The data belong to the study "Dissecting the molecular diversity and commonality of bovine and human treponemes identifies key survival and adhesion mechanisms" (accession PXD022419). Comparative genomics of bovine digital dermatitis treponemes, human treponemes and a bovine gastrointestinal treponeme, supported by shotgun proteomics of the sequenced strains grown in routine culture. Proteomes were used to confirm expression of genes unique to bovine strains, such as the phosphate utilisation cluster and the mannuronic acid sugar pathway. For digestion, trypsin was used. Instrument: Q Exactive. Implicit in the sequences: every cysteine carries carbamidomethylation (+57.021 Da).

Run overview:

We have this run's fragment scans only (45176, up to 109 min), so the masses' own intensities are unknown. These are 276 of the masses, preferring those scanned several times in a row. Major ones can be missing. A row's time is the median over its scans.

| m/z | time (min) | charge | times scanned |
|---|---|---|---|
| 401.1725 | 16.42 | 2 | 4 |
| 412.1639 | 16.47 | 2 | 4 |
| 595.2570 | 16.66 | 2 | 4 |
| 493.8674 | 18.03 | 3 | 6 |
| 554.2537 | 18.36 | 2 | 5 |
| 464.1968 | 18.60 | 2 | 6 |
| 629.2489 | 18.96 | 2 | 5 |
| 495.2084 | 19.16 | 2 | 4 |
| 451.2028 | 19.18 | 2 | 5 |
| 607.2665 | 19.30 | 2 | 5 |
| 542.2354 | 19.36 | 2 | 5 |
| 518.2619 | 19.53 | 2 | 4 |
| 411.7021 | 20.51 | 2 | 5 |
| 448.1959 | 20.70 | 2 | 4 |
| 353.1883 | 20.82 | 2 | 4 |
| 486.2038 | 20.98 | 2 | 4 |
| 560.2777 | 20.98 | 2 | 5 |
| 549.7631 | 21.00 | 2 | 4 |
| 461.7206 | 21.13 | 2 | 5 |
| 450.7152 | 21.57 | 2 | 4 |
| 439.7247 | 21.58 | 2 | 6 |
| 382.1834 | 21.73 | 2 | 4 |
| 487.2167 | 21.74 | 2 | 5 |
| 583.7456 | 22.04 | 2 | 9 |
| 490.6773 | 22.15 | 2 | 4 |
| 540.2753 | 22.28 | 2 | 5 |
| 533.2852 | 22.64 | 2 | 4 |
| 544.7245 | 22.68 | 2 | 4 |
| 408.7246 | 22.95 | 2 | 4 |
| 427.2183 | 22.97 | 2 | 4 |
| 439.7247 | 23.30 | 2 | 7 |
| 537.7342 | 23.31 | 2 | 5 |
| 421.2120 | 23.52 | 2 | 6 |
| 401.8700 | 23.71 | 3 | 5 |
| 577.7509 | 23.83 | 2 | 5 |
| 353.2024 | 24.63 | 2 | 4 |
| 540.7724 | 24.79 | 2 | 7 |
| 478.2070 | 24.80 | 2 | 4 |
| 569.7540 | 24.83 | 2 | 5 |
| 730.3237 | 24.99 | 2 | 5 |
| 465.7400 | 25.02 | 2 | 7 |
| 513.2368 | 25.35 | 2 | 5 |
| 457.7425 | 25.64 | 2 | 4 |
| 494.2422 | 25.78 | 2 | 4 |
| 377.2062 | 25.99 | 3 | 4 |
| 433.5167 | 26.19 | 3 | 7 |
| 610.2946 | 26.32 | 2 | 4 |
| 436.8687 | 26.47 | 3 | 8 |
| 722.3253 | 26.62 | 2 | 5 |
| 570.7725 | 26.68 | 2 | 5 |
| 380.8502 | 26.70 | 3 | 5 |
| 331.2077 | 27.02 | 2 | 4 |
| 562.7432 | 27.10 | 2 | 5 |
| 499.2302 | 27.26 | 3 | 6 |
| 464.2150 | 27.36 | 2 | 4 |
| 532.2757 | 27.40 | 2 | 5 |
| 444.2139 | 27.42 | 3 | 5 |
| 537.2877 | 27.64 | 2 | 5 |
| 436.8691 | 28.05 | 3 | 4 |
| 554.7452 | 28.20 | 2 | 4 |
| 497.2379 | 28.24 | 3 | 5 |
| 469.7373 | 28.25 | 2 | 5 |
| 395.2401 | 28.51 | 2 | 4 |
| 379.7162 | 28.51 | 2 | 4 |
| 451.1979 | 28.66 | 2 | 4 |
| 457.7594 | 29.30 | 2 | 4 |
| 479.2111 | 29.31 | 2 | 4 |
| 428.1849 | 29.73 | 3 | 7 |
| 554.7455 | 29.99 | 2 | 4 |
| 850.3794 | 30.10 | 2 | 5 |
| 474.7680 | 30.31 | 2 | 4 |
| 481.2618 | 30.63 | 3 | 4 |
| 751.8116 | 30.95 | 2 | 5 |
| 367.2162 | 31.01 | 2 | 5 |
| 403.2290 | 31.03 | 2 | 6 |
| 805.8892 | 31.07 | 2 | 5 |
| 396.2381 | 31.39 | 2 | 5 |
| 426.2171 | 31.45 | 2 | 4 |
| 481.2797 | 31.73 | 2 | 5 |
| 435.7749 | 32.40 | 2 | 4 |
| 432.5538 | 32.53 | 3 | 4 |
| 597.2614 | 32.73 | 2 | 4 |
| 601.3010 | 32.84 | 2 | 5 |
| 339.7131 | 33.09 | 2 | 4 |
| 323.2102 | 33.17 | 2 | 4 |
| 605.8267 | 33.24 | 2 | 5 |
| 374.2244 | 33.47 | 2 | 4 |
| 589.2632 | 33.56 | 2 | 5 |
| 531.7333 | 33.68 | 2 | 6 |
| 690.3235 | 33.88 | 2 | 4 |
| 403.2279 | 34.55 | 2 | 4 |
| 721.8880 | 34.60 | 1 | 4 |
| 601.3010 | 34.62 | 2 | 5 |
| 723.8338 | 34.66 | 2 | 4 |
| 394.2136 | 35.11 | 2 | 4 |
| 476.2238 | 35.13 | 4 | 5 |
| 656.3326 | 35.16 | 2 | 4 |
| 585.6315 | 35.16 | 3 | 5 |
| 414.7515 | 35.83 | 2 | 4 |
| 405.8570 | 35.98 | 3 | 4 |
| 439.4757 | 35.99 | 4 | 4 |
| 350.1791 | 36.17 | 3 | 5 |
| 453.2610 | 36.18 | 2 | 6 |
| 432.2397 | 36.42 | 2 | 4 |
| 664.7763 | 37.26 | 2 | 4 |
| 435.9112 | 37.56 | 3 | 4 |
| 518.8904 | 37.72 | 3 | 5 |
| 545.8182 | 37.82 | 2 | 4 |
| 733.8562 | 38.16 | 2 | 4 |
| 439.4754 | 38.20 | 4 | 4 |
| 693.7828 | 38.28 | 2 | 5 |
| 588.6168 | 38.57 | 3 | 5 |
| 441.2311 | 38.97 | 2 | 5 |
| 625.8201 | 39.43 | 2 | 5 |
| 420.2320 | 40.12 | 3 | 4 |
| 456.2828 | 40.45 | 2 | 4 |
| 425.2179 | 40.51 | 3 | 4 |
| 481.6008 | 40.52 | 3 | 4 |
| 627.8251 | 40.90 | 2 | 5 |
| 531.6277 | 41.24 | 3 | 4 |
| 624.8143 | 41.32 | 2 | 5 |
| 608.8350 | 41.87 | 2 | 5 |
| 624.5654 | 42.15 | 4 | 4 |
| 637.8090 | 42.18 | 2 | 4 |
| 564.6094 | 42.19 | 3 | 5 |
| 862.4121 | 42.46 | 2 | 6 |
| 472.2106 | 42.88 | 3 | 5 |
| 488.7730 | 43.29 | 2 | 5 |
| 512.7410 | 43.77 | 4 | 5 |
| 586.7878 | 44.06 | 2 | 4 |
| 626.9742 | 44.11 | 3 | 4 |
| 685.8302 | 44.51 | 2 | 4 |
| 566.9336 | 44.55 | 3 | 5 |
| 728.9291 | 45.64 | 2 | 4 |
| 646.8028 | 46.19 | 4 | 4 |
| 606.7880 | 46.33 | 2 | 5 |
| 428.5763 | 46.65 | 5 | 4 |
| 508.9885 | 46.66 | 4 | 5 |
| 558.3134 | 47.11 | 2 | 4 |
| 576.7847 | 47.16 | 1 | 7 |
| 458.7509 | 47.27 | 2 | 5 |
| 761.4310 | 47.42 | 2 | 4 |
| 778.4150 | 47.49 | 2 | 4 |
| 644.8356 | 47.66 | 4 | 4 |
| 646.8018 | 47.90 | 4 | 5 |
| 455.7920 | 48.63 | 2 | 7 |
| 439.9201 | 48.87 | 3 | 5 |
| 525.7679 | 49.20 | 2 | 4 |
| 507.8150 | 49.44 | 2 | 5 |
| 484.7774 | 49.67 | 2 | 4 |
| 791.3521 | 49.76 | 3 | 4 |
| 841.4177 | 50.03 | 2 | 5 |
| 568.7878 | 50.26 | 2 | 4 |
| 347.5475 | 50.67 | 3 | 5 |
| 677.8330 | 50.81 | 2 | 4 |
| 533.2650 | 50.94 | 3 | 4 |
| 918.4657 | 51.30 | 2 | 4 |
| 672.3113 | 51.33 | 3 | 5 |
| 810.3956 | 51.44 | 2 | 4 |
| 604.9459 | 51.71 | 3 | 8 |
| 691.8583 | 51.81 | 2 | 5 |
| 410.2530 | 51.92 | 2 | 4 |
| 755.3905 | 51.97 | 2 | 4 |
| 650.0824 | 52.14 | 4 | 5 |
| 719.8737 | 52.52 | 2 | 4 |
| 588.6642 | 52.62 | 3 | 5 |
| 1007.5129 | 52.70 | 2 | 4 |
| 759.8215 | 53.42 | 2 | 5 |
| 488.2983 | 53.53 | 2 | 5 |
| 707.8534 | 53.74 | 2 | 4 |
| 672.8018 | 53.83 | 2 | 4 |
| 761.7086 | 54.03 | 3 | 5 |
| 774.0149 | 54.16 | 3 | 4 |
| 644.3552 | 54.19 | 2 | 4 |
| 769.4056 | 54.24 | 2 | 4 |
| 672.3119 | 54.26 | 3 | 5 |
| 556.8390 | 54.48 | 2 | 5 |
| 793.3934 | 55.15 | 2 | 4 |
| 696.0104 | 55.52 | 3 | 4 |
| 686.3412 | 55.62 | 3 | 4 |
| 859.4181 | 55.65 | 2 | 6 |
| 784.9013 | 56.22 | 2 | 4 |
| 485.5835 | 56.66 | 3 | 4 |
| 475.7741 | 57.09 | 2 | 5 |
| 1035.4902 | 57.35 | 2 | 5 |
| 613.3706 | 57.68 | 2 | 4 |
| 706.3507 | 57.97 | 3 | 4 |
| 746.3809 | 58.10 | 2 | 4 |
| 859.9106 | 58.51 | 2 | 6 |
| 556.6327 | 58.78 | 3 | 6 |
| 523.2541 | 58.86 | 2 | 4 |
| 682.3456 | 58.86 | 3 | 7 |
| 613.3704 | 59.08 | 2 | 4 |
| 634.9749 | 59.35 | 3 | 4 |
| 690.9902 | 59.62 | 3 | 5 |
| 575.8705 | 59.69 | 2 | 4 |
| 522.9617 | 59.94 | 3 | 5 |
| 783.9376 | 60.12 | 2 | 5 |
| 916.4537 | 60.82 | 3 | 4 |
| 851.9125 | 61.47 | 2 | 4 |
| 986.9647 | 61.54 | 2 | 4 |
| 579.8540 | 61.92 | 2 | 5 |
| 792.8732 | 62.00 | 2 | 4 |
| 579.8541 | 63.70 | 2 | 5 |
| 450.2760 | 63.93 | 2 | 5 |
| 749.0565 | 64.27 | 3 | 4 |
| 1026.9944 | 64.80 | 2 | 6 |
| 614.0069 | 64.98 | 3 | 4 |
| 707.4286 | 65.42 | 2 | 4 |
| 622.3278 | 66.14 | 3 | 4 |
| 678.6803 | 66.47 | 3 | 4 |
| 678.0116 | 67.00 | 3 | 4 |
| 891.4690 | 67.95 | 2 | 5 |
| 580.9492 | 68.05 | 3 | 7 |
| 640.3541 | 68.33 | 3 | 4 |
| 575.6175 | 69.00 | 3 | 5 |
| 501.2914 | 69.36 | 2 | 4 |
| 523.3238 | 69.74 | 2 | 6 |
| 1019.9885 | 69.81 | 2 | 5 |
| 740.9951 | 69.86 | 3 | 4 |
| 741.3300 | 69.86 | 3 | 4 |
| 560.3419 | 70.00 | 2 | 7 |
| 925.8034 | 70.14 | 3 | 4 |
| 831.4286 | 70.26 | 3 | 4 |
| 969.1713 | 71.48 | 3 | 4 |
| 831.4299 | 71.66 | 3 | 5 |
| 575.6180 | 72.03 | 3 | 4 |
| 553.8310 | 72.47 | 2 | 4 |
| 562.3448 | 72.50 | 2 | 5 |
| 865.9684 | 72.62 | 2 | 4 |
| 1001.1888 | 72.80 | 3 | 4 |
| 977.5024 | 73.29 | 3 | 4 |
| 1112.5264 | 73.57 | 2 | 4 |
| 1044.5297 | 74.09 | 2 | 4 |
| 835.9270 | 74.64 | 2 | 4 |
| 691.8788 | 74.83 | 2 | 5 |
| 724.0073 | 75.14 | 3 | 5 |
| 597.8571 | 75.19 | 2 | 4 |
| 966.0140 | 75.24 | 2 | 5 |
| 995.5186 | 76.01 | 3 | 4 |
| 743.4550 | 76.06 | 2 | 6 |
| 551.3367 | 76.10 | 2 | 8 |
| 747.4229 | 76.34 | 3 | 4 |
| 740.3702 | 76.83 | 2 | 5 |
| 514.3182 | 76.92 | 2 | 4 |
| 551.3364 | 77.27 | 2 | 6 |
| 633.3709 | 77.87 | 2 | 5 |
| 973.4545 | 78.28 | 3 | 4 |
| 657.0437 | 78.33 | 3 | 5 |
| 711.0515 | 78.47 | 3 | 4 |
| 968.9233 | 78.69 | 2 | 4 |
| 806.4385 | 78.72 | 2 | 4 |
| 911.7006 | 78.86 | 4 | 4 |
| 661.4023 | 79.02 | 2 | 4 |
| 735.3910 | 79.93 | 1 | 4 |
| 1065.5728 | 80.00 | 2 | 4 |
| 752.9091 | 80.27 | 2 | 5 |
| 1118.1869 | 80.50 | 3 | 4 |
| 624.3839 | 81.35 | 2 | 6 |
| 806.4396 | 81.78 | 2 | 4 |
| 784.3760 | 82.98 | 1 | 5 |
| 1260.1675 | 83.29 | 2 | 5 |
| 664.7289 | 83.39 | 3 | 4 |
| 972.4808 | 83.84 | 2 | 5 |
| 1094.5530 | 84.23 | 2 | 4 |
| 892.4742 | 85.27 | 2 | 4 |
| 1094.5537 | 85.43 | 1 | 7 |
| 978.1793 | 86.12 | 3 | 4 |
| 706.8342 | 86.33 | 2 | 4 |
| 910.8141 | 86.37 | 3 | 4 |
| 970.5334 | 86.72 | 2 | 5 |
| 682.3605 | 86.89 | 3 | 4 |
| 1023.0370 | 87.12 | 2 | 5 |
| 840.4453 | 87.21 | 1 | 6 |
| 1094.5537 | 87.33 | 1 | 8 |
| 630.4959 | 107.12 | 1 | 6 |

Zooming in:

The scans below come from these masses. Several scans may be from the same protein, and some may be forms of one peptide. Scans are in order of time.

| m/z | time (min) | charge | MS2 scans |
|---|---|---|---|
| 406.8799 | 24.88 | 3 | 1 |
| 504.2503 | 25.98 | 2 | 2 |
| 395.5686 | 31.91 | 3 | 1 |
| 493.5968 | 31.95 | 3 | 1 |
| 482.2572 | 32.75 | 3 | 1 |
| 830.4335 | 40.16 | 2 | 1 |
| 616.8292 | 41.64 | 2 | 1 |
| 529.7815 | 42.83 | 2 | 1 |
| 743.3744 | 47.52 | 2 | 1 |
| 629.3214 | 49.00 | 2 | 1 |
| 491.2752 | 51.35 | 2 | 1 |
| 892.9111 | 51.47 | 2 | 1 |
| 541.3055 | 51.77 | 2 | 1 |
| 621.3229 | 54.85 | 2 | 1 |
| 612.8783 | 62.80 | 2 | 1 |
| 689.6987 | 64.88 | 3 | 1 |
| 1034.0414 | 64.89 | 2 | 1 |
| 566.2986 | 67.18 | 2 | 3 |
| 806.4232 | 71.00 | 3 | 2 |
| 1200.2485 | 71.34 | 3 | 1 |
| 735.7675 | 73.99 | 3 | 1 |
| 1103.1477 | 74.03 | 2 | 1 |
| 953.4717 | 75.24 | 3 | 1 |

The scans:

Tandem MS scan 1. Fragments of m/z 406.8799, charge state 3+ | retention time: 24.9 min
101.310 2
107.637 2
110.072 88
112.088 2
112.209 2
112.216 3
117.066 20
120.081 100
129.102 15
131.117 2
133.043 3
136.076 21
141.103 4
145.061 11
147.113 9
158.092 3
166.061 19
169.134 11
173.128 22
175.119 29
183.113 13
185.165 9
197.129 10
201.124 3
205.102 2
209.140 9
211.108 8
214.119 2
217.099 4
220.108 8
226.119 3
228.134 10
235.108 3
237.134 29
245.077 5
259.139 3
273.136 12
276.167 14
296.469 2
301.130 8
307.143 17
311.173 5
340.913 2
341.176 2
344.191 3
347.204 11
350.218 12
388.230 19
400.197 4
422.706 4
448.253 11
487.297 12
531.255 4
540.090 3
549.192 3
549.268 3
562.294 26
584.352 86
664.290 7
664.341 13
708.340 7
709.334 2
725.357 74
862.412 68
Candidate sequences:
  GSLVHYNTATR (prob. 0.99)
Matched peaks: 175.119 (y(1)+), 276.167 (y(2)+), 347.204 (y(3)+), 448.253 (y(4)+), 562.294 (y(5)+), 725.357 (y(6)+), 862.412 (y(7)+), 145.061 (b(2)+), 158.092 (y(1)-NH3+), 259.139 (y(2)-NH3+), 273.136 (y(5)-NH3++), 422.706 (y(7)-H2O++), 117.066 (a(2)+), 173.128 (internal SL-CO), 183.113 (internal SL-H2O), 201.124 (internal SL), 209.140 (internal VH-CO), 237.134 (internal VH), 301.130 (internal HY), 350.218 (internal LVH), 400.197 (internal VHY), 110.072 (imm H), 112.088 (imm R-NH3), 136.076 (imm Y)

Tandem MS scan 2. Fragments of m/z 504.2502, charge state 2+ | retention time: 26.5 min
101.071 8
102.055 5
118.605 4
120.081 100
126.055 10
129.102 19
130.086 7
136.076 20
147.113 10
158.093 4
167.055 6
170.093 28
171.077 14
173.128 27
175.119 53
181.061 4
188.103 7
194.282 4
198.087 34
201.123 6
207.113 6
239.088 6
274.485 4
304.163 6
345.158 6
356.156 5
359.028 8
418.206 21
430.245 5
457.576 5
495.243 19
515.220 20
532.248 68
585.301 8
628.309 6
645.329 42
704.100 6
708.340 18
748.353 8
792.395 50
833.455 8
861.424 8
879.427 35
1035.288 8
Candidate sequences:
  QSFLNNER (prob. 0.99)
Matched peaks: 175.119 (y(1)+), 304.163 (y(2)+), 418.206 (y(3)+), 532.248 (y(4)+), 645.329 (y(5)+), 792.395 (y(6)+), 879.427 (y(7)+), 158.093 (y(1)-NH3+), 515.220 (y(4)-NH3+), 628.309 (y(5)-NH3+), 861.424 (y(7)-H2O+), 198.087 (b(2)-H2O+), 345.158 (b(3)-H2O+), 101.071 (a(1)+), 188.103 (a(2)+), 495.243 (prec-H2O++), 102.055 (imm E), 120.081 (imm F)

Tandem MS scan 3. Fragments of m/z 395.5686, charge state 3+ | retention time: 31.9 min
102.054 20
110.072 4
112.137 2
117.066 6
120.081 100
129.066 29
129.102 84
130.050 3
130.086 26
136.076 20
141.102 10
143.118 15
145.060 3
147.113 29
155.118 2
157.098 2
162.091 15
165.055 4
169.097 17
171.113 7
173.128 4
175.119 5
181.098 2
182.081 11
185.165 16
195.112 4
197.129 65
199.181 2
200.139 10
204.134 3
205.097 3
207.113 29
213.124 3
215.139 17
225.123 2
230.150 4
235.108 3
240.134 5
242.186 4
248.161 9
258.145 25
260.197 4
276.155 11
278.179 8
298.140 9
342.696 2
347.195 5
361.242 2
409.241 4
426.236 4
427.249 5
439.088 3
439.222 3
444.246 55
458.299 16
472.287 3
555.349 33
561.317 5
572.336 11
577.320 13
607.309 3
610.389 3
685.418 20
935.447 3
Candidate sequences:
  EISGILKPAEK (prob. 0.99)
Matched peaks: 147.113 (y(1)+), 276.155 (y(2)+), 347.195 (y(3)+), 444.246 (y(4)+), 572.336 (y(5)+), 685.418 (y(6)+), 129.102 (y(1)-H2O+), 130.086 (y(1)-NH3+), 258.145 (y(2)-H2O+), 426.236 (y(4)-H2O+), 225.123 (b(2)-H2O+), 102.054 (a(1)+), 215.139 (a(2)+), 298.140 (internal PAE)

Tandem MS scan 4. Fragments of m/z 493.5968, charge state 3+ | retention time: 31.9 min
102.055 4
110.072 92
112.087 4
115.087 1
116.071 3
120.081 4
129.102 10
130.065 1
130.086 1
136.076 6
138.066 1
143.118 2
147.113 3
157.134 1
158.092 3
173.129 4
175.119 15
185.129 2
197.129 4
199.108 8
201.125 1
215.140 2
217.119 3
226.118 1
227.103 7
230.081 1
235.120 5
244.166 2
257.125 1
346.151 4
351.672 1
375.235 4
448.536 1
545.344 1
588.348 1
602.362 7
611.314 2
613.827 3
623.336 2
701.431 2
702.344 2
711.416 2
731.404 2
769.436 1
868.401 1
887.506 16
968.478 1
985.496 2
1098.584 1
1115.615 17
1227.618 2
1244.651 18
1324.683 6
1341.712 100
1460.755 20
Candidate sequences:
  HPELDREGAVSLR (prob. 0.99)
Matched peaks: 175.119 (y(1)+), 375.235 (y(3)+), 545.344 (y(5)+), 602.362 (y(6)+), 731.404 (y(7)+), 887.506 (y(8)+), 1115.615 (y(10)+), 1244.651 (y(11)+), 1341.712 (y(12)+), 235.120 (b(2)+), 158.092 (y(1)-NH3+), 1098.584 (y(10)-NH3+), 613.827 (y(11)-H2O++), 1324.683 (y(12)-NH3+), 346.151 (b(3)-H2O+), 173.129 (internal SL-CO), 199.108 (internal PE-CO), 201.125 (internal SL), 227.103 (internal PE), 611.314 (internal PELDR), 102.055 (imm E), 110.072 (imm H), 112.087 (imm R-NH3)

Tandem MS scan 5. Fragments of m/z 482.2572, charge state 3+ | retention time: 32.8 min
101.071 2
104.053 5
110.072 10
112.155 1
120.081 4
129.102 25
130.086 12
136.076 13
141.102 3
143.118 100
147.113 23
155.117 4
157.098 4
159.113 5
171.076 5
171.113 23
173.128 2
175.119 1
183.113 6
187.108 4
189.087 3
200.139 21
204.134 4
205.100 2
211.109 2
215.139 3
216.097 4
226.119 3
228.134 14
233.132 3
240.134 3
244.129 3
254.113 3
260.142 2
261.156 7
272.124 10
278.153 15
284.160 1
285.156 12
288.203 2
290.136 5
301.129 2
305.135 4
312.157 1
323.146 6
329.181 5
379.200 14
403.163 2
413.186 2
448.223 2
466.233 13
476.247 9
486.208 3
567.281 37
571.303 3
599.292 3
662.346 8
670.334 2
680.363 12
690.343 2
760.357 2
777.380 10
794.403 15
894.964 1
Candidate sequences:
  GQHYIALSVSQNK (prob. 0.99)
Matched peaks: 147.113 (y(1)+), 261.156 (y(2)+), 476.247 (y(4)+), 662.346 (y(6)+), 323.146 (b(3)+), 486.208 (b(4)+), 599.292 (b(5)+), 670.334 (b(6)+), 129.102 (y(1)-H2O+), 130.086 (y(1)-NH3+), 244.129 (y(2)-NH3+), 305.135 (b(3)-H2O+), 101.071 (imm Q), 110.072 (imm H), 136.076 (imm Y)
Likely interfering peptide: GLNITSTMK, charge 2, m/z 482.76; its peaks: 171.113 (b(2)+), 278.153 (y(2)+), 285.156 (b(3)+), 379.200 (y(3)+), 466.233 (y(4)+), 567.281 (y(5)+), 680.363 (y(6)+), 794.403 (y(7)+)

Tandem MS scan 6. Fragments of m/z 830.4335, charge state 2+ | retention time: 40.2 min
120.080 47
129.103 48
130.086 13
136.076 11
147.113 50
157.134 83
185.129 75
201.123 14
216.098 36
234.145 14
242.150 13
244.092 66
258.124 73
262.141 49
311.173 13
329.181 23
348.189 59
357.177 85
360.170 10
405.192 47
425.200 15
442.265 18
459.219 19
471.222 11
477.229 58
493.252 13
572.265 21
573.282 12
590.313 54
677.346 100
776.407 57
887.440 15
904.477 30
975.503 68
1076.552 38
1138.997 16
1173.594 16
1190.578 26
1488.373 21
Candidate sequences:
  LAGDLNTAQVSLENSK (prob. 0.99)
Matched peaks: 147.113 (y(1)+), 234.145 (y(2)+), 348.189 (y(3)+), 477.229 (y(4)+), 590.313 (y(5)+), 677.346 (y(6)+), 776.407 (y(7)+), 904.477 (y(8)+), 975.503 (y(9)+), 1076.552 (y(10)+), 1190.578 (y(11)+), 185.129 (b(2)+), 242.150 (b(3)+), 357.177 (b(4)+), 129.103 (y(1)-H2O+), 130.086 (y(1)-NH3+), 459.219 (y(4)-H2O+), 573.282 (y(5)-NH3+), 887.440 (y(8)-NH3+), 1173.594 (y(11)-NH3+), 157.134 (a(2)+), 329.181 (a(4)+), 201.123 (internal SL), 216.098 (internal NT), 244.092 (internal EN)

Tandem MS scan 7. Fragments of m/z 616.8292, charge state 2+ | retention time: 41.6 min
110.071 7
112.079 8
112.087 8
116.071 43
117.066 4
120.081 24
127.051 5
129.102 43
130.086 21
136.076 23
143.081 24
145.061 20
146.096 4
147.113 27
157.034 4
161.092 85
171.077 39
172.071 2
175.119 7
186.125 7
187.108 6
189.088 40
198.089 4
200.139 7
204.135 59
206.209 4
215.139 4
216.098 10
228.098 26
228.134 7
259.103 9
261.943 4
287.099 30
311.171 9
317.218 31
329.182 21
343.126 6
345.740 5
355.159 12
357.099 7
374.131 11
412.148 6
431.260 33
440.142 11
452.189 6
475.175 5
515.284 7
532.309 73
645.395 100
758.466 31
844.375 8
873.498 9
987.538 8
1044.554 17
Candidate sequences:
  TSGNDILTNLGK (prob. 0.99)
Matched peaks: 147.113 (y(1)+), 204.135 (y(2)+), 317.218 (y(3)+), 431.260 (y(4)+), 532.309 (y(5)+), 645.395 (y(6)+), 758.466 (y(7)+), 873.498 (y(8)+), 987.538 (y(9)+), 1044.554 (y(10)+), 189.088 (b(2)+), 475.175 (b(5)+), 129.102 (y(1)-H2O+), 130.086 (y(1)-NH3+), 186.125 (y(2)-H2O+), 187.108 (y(2)-NH3+), 515.284 (y(5)-NH3+), 171.077 (b(2)-H2O+), 228.098 (b(3)-H2O+), 343.126 (b(4)-NH3+), 161.092 (a(2)+), 117.066 (internal SG-CO), 127.051 (internal SG-H2O), 145.061 (internal SG), 172.071 (internal GN), 198.089 (internal TN-H2O), 200.139 (internal NL-CO), 215.139 (internal LT), 216.098 (internal TN), 228.134 (internal NL), 259.103 (internal SGN), 287.099 (internal GND), 311.171 (internal LTN-H2O), 329.182 (internal LTN), 374.131 (internal SGND)

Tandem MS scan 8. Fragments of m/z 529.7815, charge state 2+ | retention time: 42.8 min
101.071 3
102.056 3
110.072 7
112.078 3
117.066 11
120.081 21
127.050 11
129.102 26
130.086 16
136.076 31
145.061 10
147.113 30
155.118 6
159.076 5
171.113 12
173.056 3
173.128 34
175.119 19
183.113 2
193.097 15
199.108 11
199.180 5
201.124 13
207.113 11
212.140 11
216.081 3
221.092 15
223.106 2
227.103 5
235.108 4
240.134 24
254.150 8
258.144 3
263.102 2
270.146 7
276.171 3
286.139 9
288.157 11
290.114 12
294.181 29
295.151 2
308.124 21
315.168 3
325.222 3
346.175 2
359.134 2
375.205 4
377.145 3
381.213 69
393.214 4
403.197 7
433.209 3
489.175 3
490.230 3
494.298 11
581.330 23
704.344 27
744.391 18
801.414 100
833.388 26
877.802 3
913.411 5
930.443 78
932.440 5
Candidate sequences:
  GSIGYSISFK (prob. 0.99)
Matched peaks: 147.113 (y(1)+), 294.181 (y(2)+), 381.213 (y(3)+), 494.298 (y(4)+), 581.330 (y(5)+), 744.391 (y(6)+), 801.414 (y(7)+), 145.061 (b(2)+), 258.144 (b(3)+), 315.168 (b(4)+), 129.102 (y(1)-H2O+), 130.086 (y(1)-NH3+), 276.171 (y(2)-H2O+), 127.050 (b(2)-H2O+), 240.134 (b(3)-H2O+), 117.066 (a(2)+), 171.113 (internal IG), 173.128 (internal SI-CO), 183.113 (internal SI-H2O), 193.097 (internal GY-CO), 201.124 (internal SI), 207.113 (internal SF-CO), 221.092 (internal GY), 235.108 (internal SF), 270.146 (internal SIS-H2O), 288.157 (internal SIS), 290.114 (internal GYS-H2O), 308.124 (internal GYS), 120.081 (imm F), 136.076 (imm Y)
Likely interfering peptide: GDILGTVPEGSFTHR, charge 3, m/z 529.27; its peaks: 173.056 (b(2)+), 175.119 (y(1)+), 286.139 (b(3)+), 704.344 (y(6)+), 833.388 (y(7)+), 930.443 (y(8)+)

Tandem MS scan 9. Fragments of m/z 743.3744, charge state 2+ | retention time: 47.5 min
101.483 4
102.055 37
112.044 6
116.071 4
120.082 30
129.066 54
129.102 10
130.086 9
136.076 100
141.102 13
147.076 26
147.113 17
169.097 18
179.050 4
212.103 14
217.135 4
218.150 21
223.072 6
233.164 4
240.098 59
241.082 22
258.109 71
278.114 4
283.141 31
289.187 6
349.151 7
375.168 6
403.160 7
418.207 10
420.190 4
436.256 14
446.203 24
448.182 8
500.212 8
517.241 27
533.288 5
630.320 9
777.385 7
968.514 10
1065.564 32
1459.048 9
Candidate sequences:
  EQYPANYAIFAAK (prob. 0.99)
Matched peaks: 147.113 (y(1)+), 218.150 (y(2)+), 289.187 (y(3)+), 436.256 (y(4)+), 968.514 (y(9)+), 1065.564 (y(10)+), 533.288 (y(10)++), 258.109 (b(2)+), 129.102 (y(1)-H2O+), 130.086 (y(1)-NH3+), 240.098 (b(2)-H2O+), 241.082 (b(2)-NH3+), 403.160 (b(3)-H2O+), 500.212 (b(4)-H2O+), 102.055 (a(1)+), 141.102 (internal PA-CO), 169.097 (internal PA), 278.114 (internal NY), 283.141 (internal PAN), 349.151 (internal ANY), 420.190 (internal ANYA), 446.203 (internal YPAN), 517.241 (internal PANYA), 630.320 (internal PANYAI), 120.082 (imm F), 136.076 (imm Y)

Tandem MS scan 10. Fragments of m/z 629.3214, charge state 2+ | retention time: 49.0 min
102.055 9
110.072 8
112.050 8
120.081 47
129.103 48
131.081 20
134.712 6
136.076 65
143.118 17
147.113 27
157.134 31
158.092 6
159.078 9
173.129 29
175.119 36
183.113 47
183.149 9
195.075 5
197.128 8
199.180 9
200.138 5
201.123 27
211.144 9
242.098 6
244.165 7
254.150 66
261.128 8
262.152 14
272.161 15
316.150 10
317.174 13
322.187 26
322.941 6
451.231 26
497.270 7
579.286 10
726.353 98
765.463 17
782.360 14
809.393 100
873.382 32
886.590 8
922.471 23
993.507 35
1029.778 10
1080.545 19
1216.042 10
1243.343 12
Candidate sequences:
  LSAIM(+15.99)FQEFR (prob. 0.99)
Matched peaks: 175.119 (y(1)+), 322.187 (y(2)+), 451.231 (y(3)+), 579.286 (y(4)+), 726.353 (y(5)+), 873.382 (y(6)+), 201.123 (b(2)+), 272.161 (b(3)+), 158.092 (y(1)-NH3+), 809.393 (y(6)-CH4SO+), 922.471 (y(7)-CH4SO+), 993.507 (y(8)-CH4SO+), 1080.545 (y(9)-CH4SO+), 183.113 (b(2)-H2O+), 254.150 (b(3)-H2O+), 173.129 (a(2)+), 244.165 (a(3)+), 131.081 (internal SA-CO), 159.078 (internal SA), 261.128 (internal IM(+15.99)), 102.055 (imm E), 120.081 (imm F)

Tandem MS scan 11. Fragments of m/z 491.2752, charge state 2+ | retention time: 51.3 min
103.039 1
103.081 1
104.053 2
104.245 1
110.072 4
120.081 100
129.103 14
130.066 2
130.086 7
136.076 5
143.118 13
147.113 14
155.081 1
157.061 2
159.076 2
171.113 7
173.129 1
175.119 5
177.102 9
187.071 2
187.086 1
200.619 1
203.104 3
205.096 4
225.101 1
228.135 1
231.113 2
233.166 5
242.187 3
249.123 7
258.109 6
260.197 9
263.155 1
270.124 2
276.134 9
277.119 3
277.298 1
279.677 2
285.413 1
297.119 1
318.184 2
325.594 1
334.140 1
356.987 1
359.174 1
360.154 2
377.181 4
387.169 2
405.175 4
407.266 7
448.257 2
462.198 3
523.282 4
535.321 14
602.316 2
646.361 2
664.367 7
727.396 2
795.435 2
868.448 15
Candidate sequences:
  LGFEGAFLK (prob. 0.99)
Matched peaks: 147.113 (y(1)+), 260.197 (y(2)+), 407.266 (y(3)+), 535.321 (y(5)+), 664.367 (y(6)+), 868.448 (y(8)+), 171.113 (b(2)+), 318.184 (b(3)+), 129.103 (y(1)-H2O+), 130.086 (y(1)-NH3+), 242.187 (y(2)-H2O+), 646.361 (y(6)-H2O+), 143.118 (a(2)+), 159.076 (internal EG-CO), 177.102 (internal GF-CO), 187.071 (internal EG), 205.096 (internal GF), 249.123 (internal FE-CO), 258.109 (internal EGA), 276.134 (internal GAF), 277.119 (internal FE), 334.140 (internal GFE), 405.175 (internal FEGA), 120.081 (imm F)

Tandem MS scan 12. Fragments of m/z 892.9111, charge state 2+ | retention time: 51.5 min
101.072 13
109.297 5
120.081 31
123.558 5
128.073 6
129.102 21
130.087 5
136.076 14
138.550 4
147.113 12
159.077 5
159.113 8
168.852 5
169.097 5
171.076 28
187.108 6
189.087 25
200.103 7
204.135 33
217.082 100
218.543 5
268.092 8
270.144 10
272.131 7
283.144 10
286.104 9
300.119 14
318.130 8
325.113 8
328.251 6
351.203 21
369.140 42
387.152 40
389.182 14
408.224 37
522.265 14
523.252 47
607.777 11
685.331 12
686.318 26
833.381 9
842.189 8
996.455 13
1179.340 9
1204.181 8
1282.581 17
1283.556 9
Candidate sequences:
  TDTSVSAQYFYNGFGK (prob. 0.99)
Matched peaks: 147.113 (y(1)+), 204.135 (y(2)+), 351.203 (y(3)+), 408.224 (y(4)+), 522.265 (y(5)+), 685.331 (y(6)+), 217.082 (b(2)+), 318.130 (b(3)+), 129.102 (y(1)-H2O+), 130.087 (y(1)-NH3+), 187.108 (y(2)-NH3+), 833.381 (y(15)-H2O++), 300.119 (b(3)-H2O+), 387.152 (b(4)-H2O+), 189.087 (a(2)+), 159.077 (internal SA), 200.103 (internal AQ), 101.072 (imm Q), 120.081 (imm F), 136.076 (imm Y)

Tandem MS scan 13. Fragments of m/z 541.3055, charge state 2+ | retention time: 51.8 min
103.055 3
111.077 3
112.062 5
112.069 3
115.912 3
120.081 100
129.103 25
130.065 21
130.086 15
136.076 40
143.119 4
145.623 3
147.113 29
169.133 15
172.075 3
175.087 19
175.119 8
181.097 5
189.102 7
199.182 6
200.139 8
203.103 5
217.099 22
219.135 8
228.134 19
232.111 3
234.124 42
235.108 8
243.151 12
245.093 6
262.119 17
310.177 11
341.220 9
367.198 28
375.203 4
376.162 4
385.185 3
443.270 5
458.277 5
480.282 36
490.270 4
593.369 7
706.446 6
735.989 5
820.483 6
Candidate sequences:
  NFNLIIGYK (prob. 0.99)
Matched peaks: 147.113 (y(1)+), 310.177 (y(2)+), 367.198 (y(3)+), 480.282 (y(4)+), 593.369 (y(5)+), 706.446 (y(6)+), 262.119 (b(2)+), 376.162 (b(3)+), 129.103 (y(1)-H2O+), 130.086 (y(1)-NH3+), 245.093 (b(2)-NH3+), 234.124 (a(2)+), 200.139 (internal NL-CO), 228.134 (internal NL), 341.220 (internal NLI), 375.203 (internal FNL), 120.081 (imm F), 136.076 (imm Y)

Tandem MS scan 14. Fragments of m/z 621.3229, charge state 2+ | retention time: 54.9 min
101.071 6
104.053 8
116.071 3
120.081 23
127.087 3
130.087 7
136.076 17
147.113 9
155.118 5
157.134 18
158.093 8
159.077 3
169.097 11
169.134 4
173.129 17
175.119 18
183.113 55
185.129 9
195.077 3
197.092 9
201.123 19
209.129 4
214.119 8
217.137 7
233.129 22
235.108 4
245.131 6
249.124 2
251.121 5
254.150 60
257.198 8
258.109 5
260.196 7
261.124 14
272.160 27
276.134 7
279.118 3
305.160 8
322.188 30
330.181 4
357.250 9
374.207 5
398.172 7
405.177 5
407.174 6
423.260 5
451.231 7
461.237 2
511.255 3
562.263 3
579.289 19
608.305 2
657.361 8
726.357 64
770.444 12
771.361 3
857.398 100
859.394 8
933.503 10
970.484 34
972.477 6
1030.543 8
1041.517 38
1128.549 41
Relative to scan 10, the neutral mass is about 16.00 Da lighter. The peaks in common include that scan's b(2)+, b(3)+, y(1)+, y(2)+, y(3)+, y(4)+ and y(5)+. Moved by the same mass: scan 10's y(6)+ to 857.398.
Candidate sequences:
  LSAIMFQEFR (prob. 0.99)
Matched peaks: 175.119 (y(1)+), 322.188 (y(2)+), 451.231 (y(3)+), 579.289 (y(4)+), 726.357 (y(5)+), 857.398 (y(6)+), 970.484 (y(7)+), 1041.517 (y(8)+), 1128.549 (y(9)+), 201.123 (b(2)+), 272.160 (b(3)+), 158.093 (y(1)-NH3+), 305.160 (y(2)-NH3+), 562.263 (y(4)-NH3+), 183.113 (b(2)-H2O+), 254.150 (b(3)-H2O+), 173.129 (a(2)+), 157.134 (internal AI-CO), 159.077 (internal SA), 185.129 (internal AI), 217.137 (internal IM-CO), 245.131 (internal IM), 251.121 (internal MF-CO), 258.109 (internal QE), 276.134 (internal FQ), 279.118 (internal MF), 405.177 (internal FQE), 407.174 (internal MFQ), 101.071 (imm Q), 104.053 (imm M), 120.081 (imm F)

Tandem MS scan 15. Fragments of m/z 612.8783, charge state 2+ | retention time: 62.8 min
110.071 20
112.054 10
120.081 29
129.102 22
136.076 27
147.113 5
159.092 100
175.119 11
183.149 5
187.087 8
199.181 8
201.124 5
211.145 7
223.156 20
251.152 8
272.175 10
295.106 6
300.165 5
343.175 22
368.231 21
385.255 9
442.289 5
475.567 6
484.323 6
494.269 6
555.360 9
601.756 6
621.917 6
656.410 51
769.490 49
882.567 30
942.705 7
Candidate sequences:
  GVWLITAVPIR (prob. 0.99)
Matched peaks: 175.119 (y(1)+), 385.255 (y(3)+), 484.323 (y(4)+), 555.360 (y(5)+), 656.410 (y(6)+), 769.490 (y(7)+), 882.567 (y(8)+), 343.175 (b(3)+), 368.231 (y(3)-NH3+), 129.102 (a(2)+), 183.149 (internal PI-CO), 211.145 (internal PI), 159.092 (imm W)

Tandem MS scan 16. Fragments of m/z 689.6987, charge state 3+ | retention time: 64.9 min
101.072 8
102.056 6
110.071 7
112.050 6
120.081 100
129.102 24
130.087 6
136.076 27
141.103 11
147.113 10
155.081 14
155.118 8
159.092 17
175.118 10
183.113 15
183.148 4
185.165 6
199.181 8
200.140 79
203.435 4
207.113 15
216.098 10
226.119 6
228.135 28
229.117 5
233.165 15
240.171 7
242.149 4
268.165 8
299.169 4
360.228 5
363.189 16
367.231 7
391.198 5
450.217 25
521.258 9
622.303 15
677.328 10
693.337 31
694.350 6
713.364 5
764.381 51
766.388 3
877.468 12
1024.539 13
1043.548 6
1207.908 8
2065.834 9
Candidate sequences:
  NIYSQAPGIVFLAATASSEK (prob. 0.99)
Matched peaks: 147.113 (y(1)+), 363.189 (y(3)+), 450.217 (y(4)+), 521.258 (y(5)+), 622.303 (y(6)+), 693.337 (y(7)+), 764.381 (y(8)+), 877.468 (y(9)+), 1024.539 (y(10)+), 228.135 (b(2)+), 391.198 (b(3)+), 677.328 (b(6)+), 1043.548 (b(10)+), 129.102 (y(1)-H2O+), 130.087 (y(1)-NH3+), 200.140 (a(2)+), 155.081 (internal PG), 216.098 (internal SQ), 226.119 (internal APG), 268.165 (internal PGI), 360.228 (internal IVF), 367.231 (internal PGIV), 101.072 (imm Q), 102.056 (imm E), 120.081 (imm F), 136.076 (imm Y)

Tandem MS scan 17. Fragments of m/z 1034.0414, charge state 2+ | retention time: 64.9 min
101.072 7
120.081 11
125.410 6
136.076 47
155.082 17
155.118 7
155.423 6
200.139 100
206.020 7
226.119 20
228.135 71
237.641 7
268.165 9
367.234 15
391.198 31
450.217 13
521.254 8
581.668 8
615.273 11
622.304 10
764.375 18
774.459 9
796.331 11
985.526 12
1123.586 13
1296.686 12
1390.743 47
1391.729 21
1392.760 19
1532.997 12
Same neutral mass as scan 16, at another charge and at about the same time. Shared peaks include that scan's b(2)+, b(3)+, y(4)+, y(5)+, y(6)+ and y(8)+.
Candidate sequences:
  NIYSQAPGIVFLAATASSEK (prob. 0.90)
Matched peaks: 450.217 (y(4)+), 521.254 (y(5)+), 622.304 (y(6)+), 764.375 (y(8)+), 1123.586 (y(11)+), 1390.743 (y(14)+), 228.135 (b(2)+), 391.198 (b(3)+), 200.139 (a(2)+), 155.082 (internal PG), 226.119 (internal APG), 268.165 (internal PGI), 367.234 (internal PGIV), 101.072 (imm Q), 120.081 (imm F), 136.076 (imm Y)

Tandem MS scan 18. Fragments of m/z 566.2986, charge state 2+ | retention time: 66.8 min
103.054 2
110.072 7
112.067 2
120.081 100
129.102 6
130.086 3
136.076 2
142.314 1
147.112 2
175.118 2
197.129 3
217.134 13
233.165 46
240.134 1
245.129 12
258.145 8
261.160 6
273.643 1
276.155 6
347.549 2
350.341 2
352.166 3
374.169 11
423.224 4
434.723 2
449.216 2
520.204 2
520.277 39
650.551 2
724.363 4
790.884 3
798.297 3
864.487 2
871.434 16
Candidate sequences:
  FIFGFPFEK (prob. 0.99)
Matched peaks: 147.112 (y(1)+), 276.155 (y(2)+), 423.224 (y(3)+), 520.277 (y(4)+), 724.363 (y(6)+), 871.434 (y(7)+), 261.160 (b(2)+), 129.102 (y(1)-H2O+), 130.086 (y(1)-NH3+), 258.145 (y(2)-H2O+), 233.165 (a(2)+), 217.134 (internal FP-CO), 245.129 (internal FP), 352.166 (internal FGF), 374.169 (internal PFE), 449.216 (internal FGFP), 120.081 (imm F)

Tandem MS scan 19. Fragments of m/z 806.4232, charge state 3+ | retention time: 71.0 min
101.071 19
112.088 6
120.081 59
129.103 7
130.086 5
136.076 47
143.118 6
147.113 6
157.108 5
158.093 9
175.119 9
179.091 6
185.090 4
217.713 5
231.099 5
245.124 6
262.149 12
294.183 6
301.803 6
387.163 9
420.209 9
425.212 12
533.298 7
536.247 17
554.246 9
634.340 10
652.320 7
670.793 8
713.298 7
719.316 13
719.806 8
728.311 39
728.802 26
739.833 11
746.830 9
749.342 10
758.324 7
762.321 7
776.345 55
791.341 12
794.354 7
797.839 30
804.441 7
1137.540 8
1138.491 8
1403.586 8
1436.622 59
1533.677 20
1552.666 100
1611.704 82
Candidate sequences:
  TEQPPVGQAASYALSLGITLGTDK (prob. 0.75)
  something else (prob. 0.25)
Matched peaks: 147.113 (y(1)+), 420.209 (y(4)+), 533.298 (y(5)+), 634.340 (y(6)+), 804.441 (y(8)+), 231.099 (b(2)+), 652.320 (b(6)+), 129.103 (y(1)-H2O+), 130.086 (y(1)-NH3+), 101.071 (imm Q), 136.076 (imm Y)

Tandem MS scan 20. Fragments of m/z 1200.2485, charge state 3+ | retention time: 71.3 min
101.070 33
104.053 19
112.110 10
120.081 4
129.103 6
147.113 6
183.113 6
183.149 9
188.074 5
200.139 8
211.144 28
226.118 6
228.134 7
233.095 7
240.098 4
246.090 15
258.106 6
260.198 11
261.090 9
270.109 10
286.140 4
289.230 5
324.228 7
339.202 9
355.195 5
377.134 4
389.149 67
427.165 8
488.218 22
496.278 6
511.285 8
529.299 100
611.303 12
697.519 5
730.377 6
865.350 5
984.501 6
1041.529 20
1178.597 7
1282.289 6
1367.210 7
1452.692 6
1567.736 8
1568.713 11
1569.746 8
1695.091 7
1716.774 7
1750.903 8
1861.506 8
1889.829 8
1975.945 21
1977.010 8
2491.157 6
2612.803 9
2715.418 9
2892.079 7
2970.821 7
Candidate sequences: unassigned

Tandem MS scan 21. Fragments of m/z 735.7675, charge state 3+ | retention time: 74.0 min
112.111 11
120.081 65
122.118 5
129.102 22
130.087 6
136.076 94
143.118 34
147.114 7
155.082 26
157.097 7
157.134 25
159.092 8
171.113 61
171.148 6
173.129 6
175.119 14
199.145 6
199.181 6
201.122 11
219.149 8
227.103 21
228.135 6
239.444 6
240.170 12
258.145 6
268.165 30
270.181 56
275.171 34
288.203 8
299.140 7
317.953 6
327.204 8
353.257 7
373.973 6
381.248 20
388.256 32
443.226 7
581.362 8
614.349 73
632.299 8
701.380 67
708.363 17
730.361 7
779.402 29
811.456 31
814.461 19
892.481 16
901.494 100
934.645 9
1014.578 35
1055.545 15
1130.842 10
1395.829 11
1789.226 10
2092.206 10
Candidate sequences:
  AVVVGQSGIPGLLISLSPELGAK (prob. 0.99)
Matched peaks: 147.114 (y(1)+), 275.171 (y(3)+), 388.256 (y(4)+), 614.349 (y(6)+), 701.380 (y(7)+), 814.461 (y(8)+), 901.494 (y(9)+), 1014.578 (y(10)+), 171.113 (b(2)+), 270.181 (b(3)+), 811.456 (b(9)+), 129.102 (y(1)-H2O+), 130.087 (y(1)-NH3+), 201.122 (y(2)-NH3+), 258.145 (y(3)-NH3+), 143.118 (a(2)+), 155.082 (internal PG), 157.097 (internal VG), 171.148 (internal VV-CO), 199.145 (internal VV), 227.103 (internal PE), 268.165 (internal GIP), 381.248 (internal IPGL), 581.362 (internal PGLLIS)

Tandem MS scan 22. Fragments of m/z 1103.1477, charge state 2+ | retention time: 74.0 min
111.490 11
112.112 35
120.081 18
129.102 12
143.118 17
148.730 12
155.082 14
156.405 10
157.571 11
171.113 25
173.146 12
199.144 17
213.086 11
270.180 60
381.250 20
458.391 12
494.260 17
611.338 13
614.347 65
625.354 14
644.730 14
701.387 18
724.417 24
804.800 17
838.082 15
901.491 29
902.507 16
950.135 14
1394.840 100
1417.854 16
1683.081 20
Same neutral mass as scan 21, at another charge and at about the same time. Shared peaks include scan 21's b(2)+, b(3)+, y(6)+, y(7)+ and y(9)+.
Candidate sequences:
  AVVVGQSGIPGLLISLSPELGAK (prob. 0.90)
Matched peaks: 614.347 (y(6)+), 701.387 (y(7)+), 901.491 (y(9)+), 1394.840 (y(14)+), 171.113 (b(2)+), 270.180 (b(3)+), 129.102 (y(1)-H2O+), 143.118 (a(2)+), 155.082 (internal PG), 199.144 (internal VV), 381.250 (internal IPGL)

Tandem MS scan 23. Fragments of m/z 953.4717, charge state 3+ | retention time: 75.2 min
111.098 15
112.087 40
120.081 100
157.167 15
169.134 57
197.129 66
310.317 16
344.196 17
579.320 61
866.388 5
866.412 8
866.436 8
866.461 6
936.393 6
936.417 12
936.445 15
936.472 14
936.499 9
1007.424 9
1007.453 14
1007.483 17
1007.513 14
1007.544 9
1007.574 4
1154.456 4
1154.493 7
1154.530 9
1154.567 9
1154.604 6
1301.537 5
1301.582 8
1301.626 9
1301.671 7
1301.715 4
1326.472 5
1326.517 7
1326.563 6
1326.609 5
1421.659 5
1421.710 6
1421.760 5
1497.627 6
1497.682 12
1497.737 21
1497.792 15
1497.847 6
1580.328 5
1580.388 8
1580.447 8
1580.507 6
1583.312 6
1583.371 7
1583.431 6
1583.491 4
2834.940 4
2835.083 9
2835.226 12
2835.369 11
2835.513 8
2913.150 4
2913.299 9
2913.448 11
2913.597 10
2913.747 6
Candidate sequences:
  FAGGVSEIVNAGMQPVFFAAGNDGFVTR (prob. 0.60)
  something else (prob. 0.40)
Matched peaks: 579.320 (y(5)+), 936.445 (y(9)+), 1007.483 (y(10)+), 1301.626 (y(12)+), 1497.737 (y(14)+), 344.196 (internal PVF), 112.087 (imm R-NH3), 120.081 (imm F)

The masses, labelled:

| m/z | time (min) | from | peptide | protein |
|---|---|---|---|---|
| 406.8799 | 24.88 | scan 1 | GSLVHYNTATR | Uncharacterized protein (S6A8E7) |
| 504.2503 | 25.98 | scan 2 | QSFLNNER | Uncharacterized protein (S6A8T4) |
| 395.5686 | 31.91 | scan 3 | EISGILKPAEK | Lipoprotein (S6A5C8) |
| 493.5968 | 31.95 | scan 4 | HPELDREGAVSLR | Uncharacterized protein (S6A8T4) |
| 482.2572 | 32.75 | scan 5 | GQHYIALSVSQNK | Uncharacterized protein (S6A8T4) |
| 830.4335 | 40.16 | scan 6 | LAGDLNTAQVSLENSK | Uncharacterized protein (S6A8T4) |
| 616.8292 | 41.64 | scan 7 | TSGNDILTNLGK | Uncharacterized protein (S6A8E7) |
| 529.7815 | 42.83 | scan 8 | GSIGYSISFK | Uncharacterized protein (S6A8T4) |
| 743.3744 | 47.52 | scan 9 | EQYPANYAIFAAK | Uncharacterized protein (S6A8E7) |
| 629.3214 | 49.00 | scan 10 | LSAIM(+15.99)FQEFR | Uncharacterized protein (S6A8T4) |
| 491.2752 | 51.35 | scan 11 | LGFEGAFLK | Lipoprotein (S6A5C8) |
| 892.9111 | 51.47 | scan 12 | TDTSVSAQYFYNGFGK | Uncharacterized protein (S6A8T4) |
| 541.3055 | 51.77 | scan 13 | NFNLIIGYK | Uncharacterized protein (S6A8E7) |
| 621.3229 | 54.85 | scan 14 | LSAIMFQEFR | Uncharacterized protein (S6A8T4) |
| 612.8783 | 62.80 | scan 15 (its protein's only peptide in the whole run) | GVWLITAVPIR | mutL (rests on one peptide) |
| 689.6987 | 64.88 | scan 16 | NIYSQAPGIVFLAATASSEK | Uncharacterized protein (S6A8E7) |
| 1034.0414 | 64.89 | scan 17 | NIYSQAPGIVFLAATASSEK | Uncharacterized protein (S6A8E7) |
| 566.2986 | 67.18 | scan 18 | FIFGFPFEK | Uncharacterized protein (S6A8T4) |
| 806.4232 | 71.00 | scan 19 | TEQPPVGQAASYALSLGITLGTDK (uncertain) | Uncharacterized protein (S6A8E7), if the peptide is right |
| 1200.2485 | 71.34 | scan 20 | unknown | - |
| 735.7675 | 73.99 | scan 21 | AVVVGQSGIPGLLISLSPELGAK | Lipoprotein (S6A5C8) |
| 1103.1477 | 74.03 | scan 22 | AVVVGQSGIPGLLISLSPELGAK | Lipoprotein (S6A5C8) |
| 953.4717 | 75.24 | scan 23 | FAGGVSEIVNAGMQPVFFAAGNDGFVTR (uncertain) | Uncharacterized protein (S6A8E7), if the peptide is right |

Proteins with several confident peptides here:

- Scans 1, 7, 9, 13, 16 and 17: 5 peptides of Uncharacterized protein (TPE_1204, S6A8E7, Treponema pedis). These scans cover residues 296-315, 354-362, 378-390 and 693-715 of its 766 residues. Scans 19 and 23 may belong here too.
- Scans 2, 4, 5, 6, 8, 10, 12, 14 and 18: 8 peptides of Uncharacterized protein (TPE_1910, S6A8T4, Treponema pedis). These scans cover residues 55-70, 99-106, 132-140, 212-224, 339-354, 368-380, 386-395 and 435-444 of its 450 residues.
- Scans 3, 11, 21 and 22: 3 peptides of Lipoprotein (TPE_2789, S6A5C8, Treponema pedis). These scans cover residues 64-86, 256-266 and 460-468 of its 471 residues.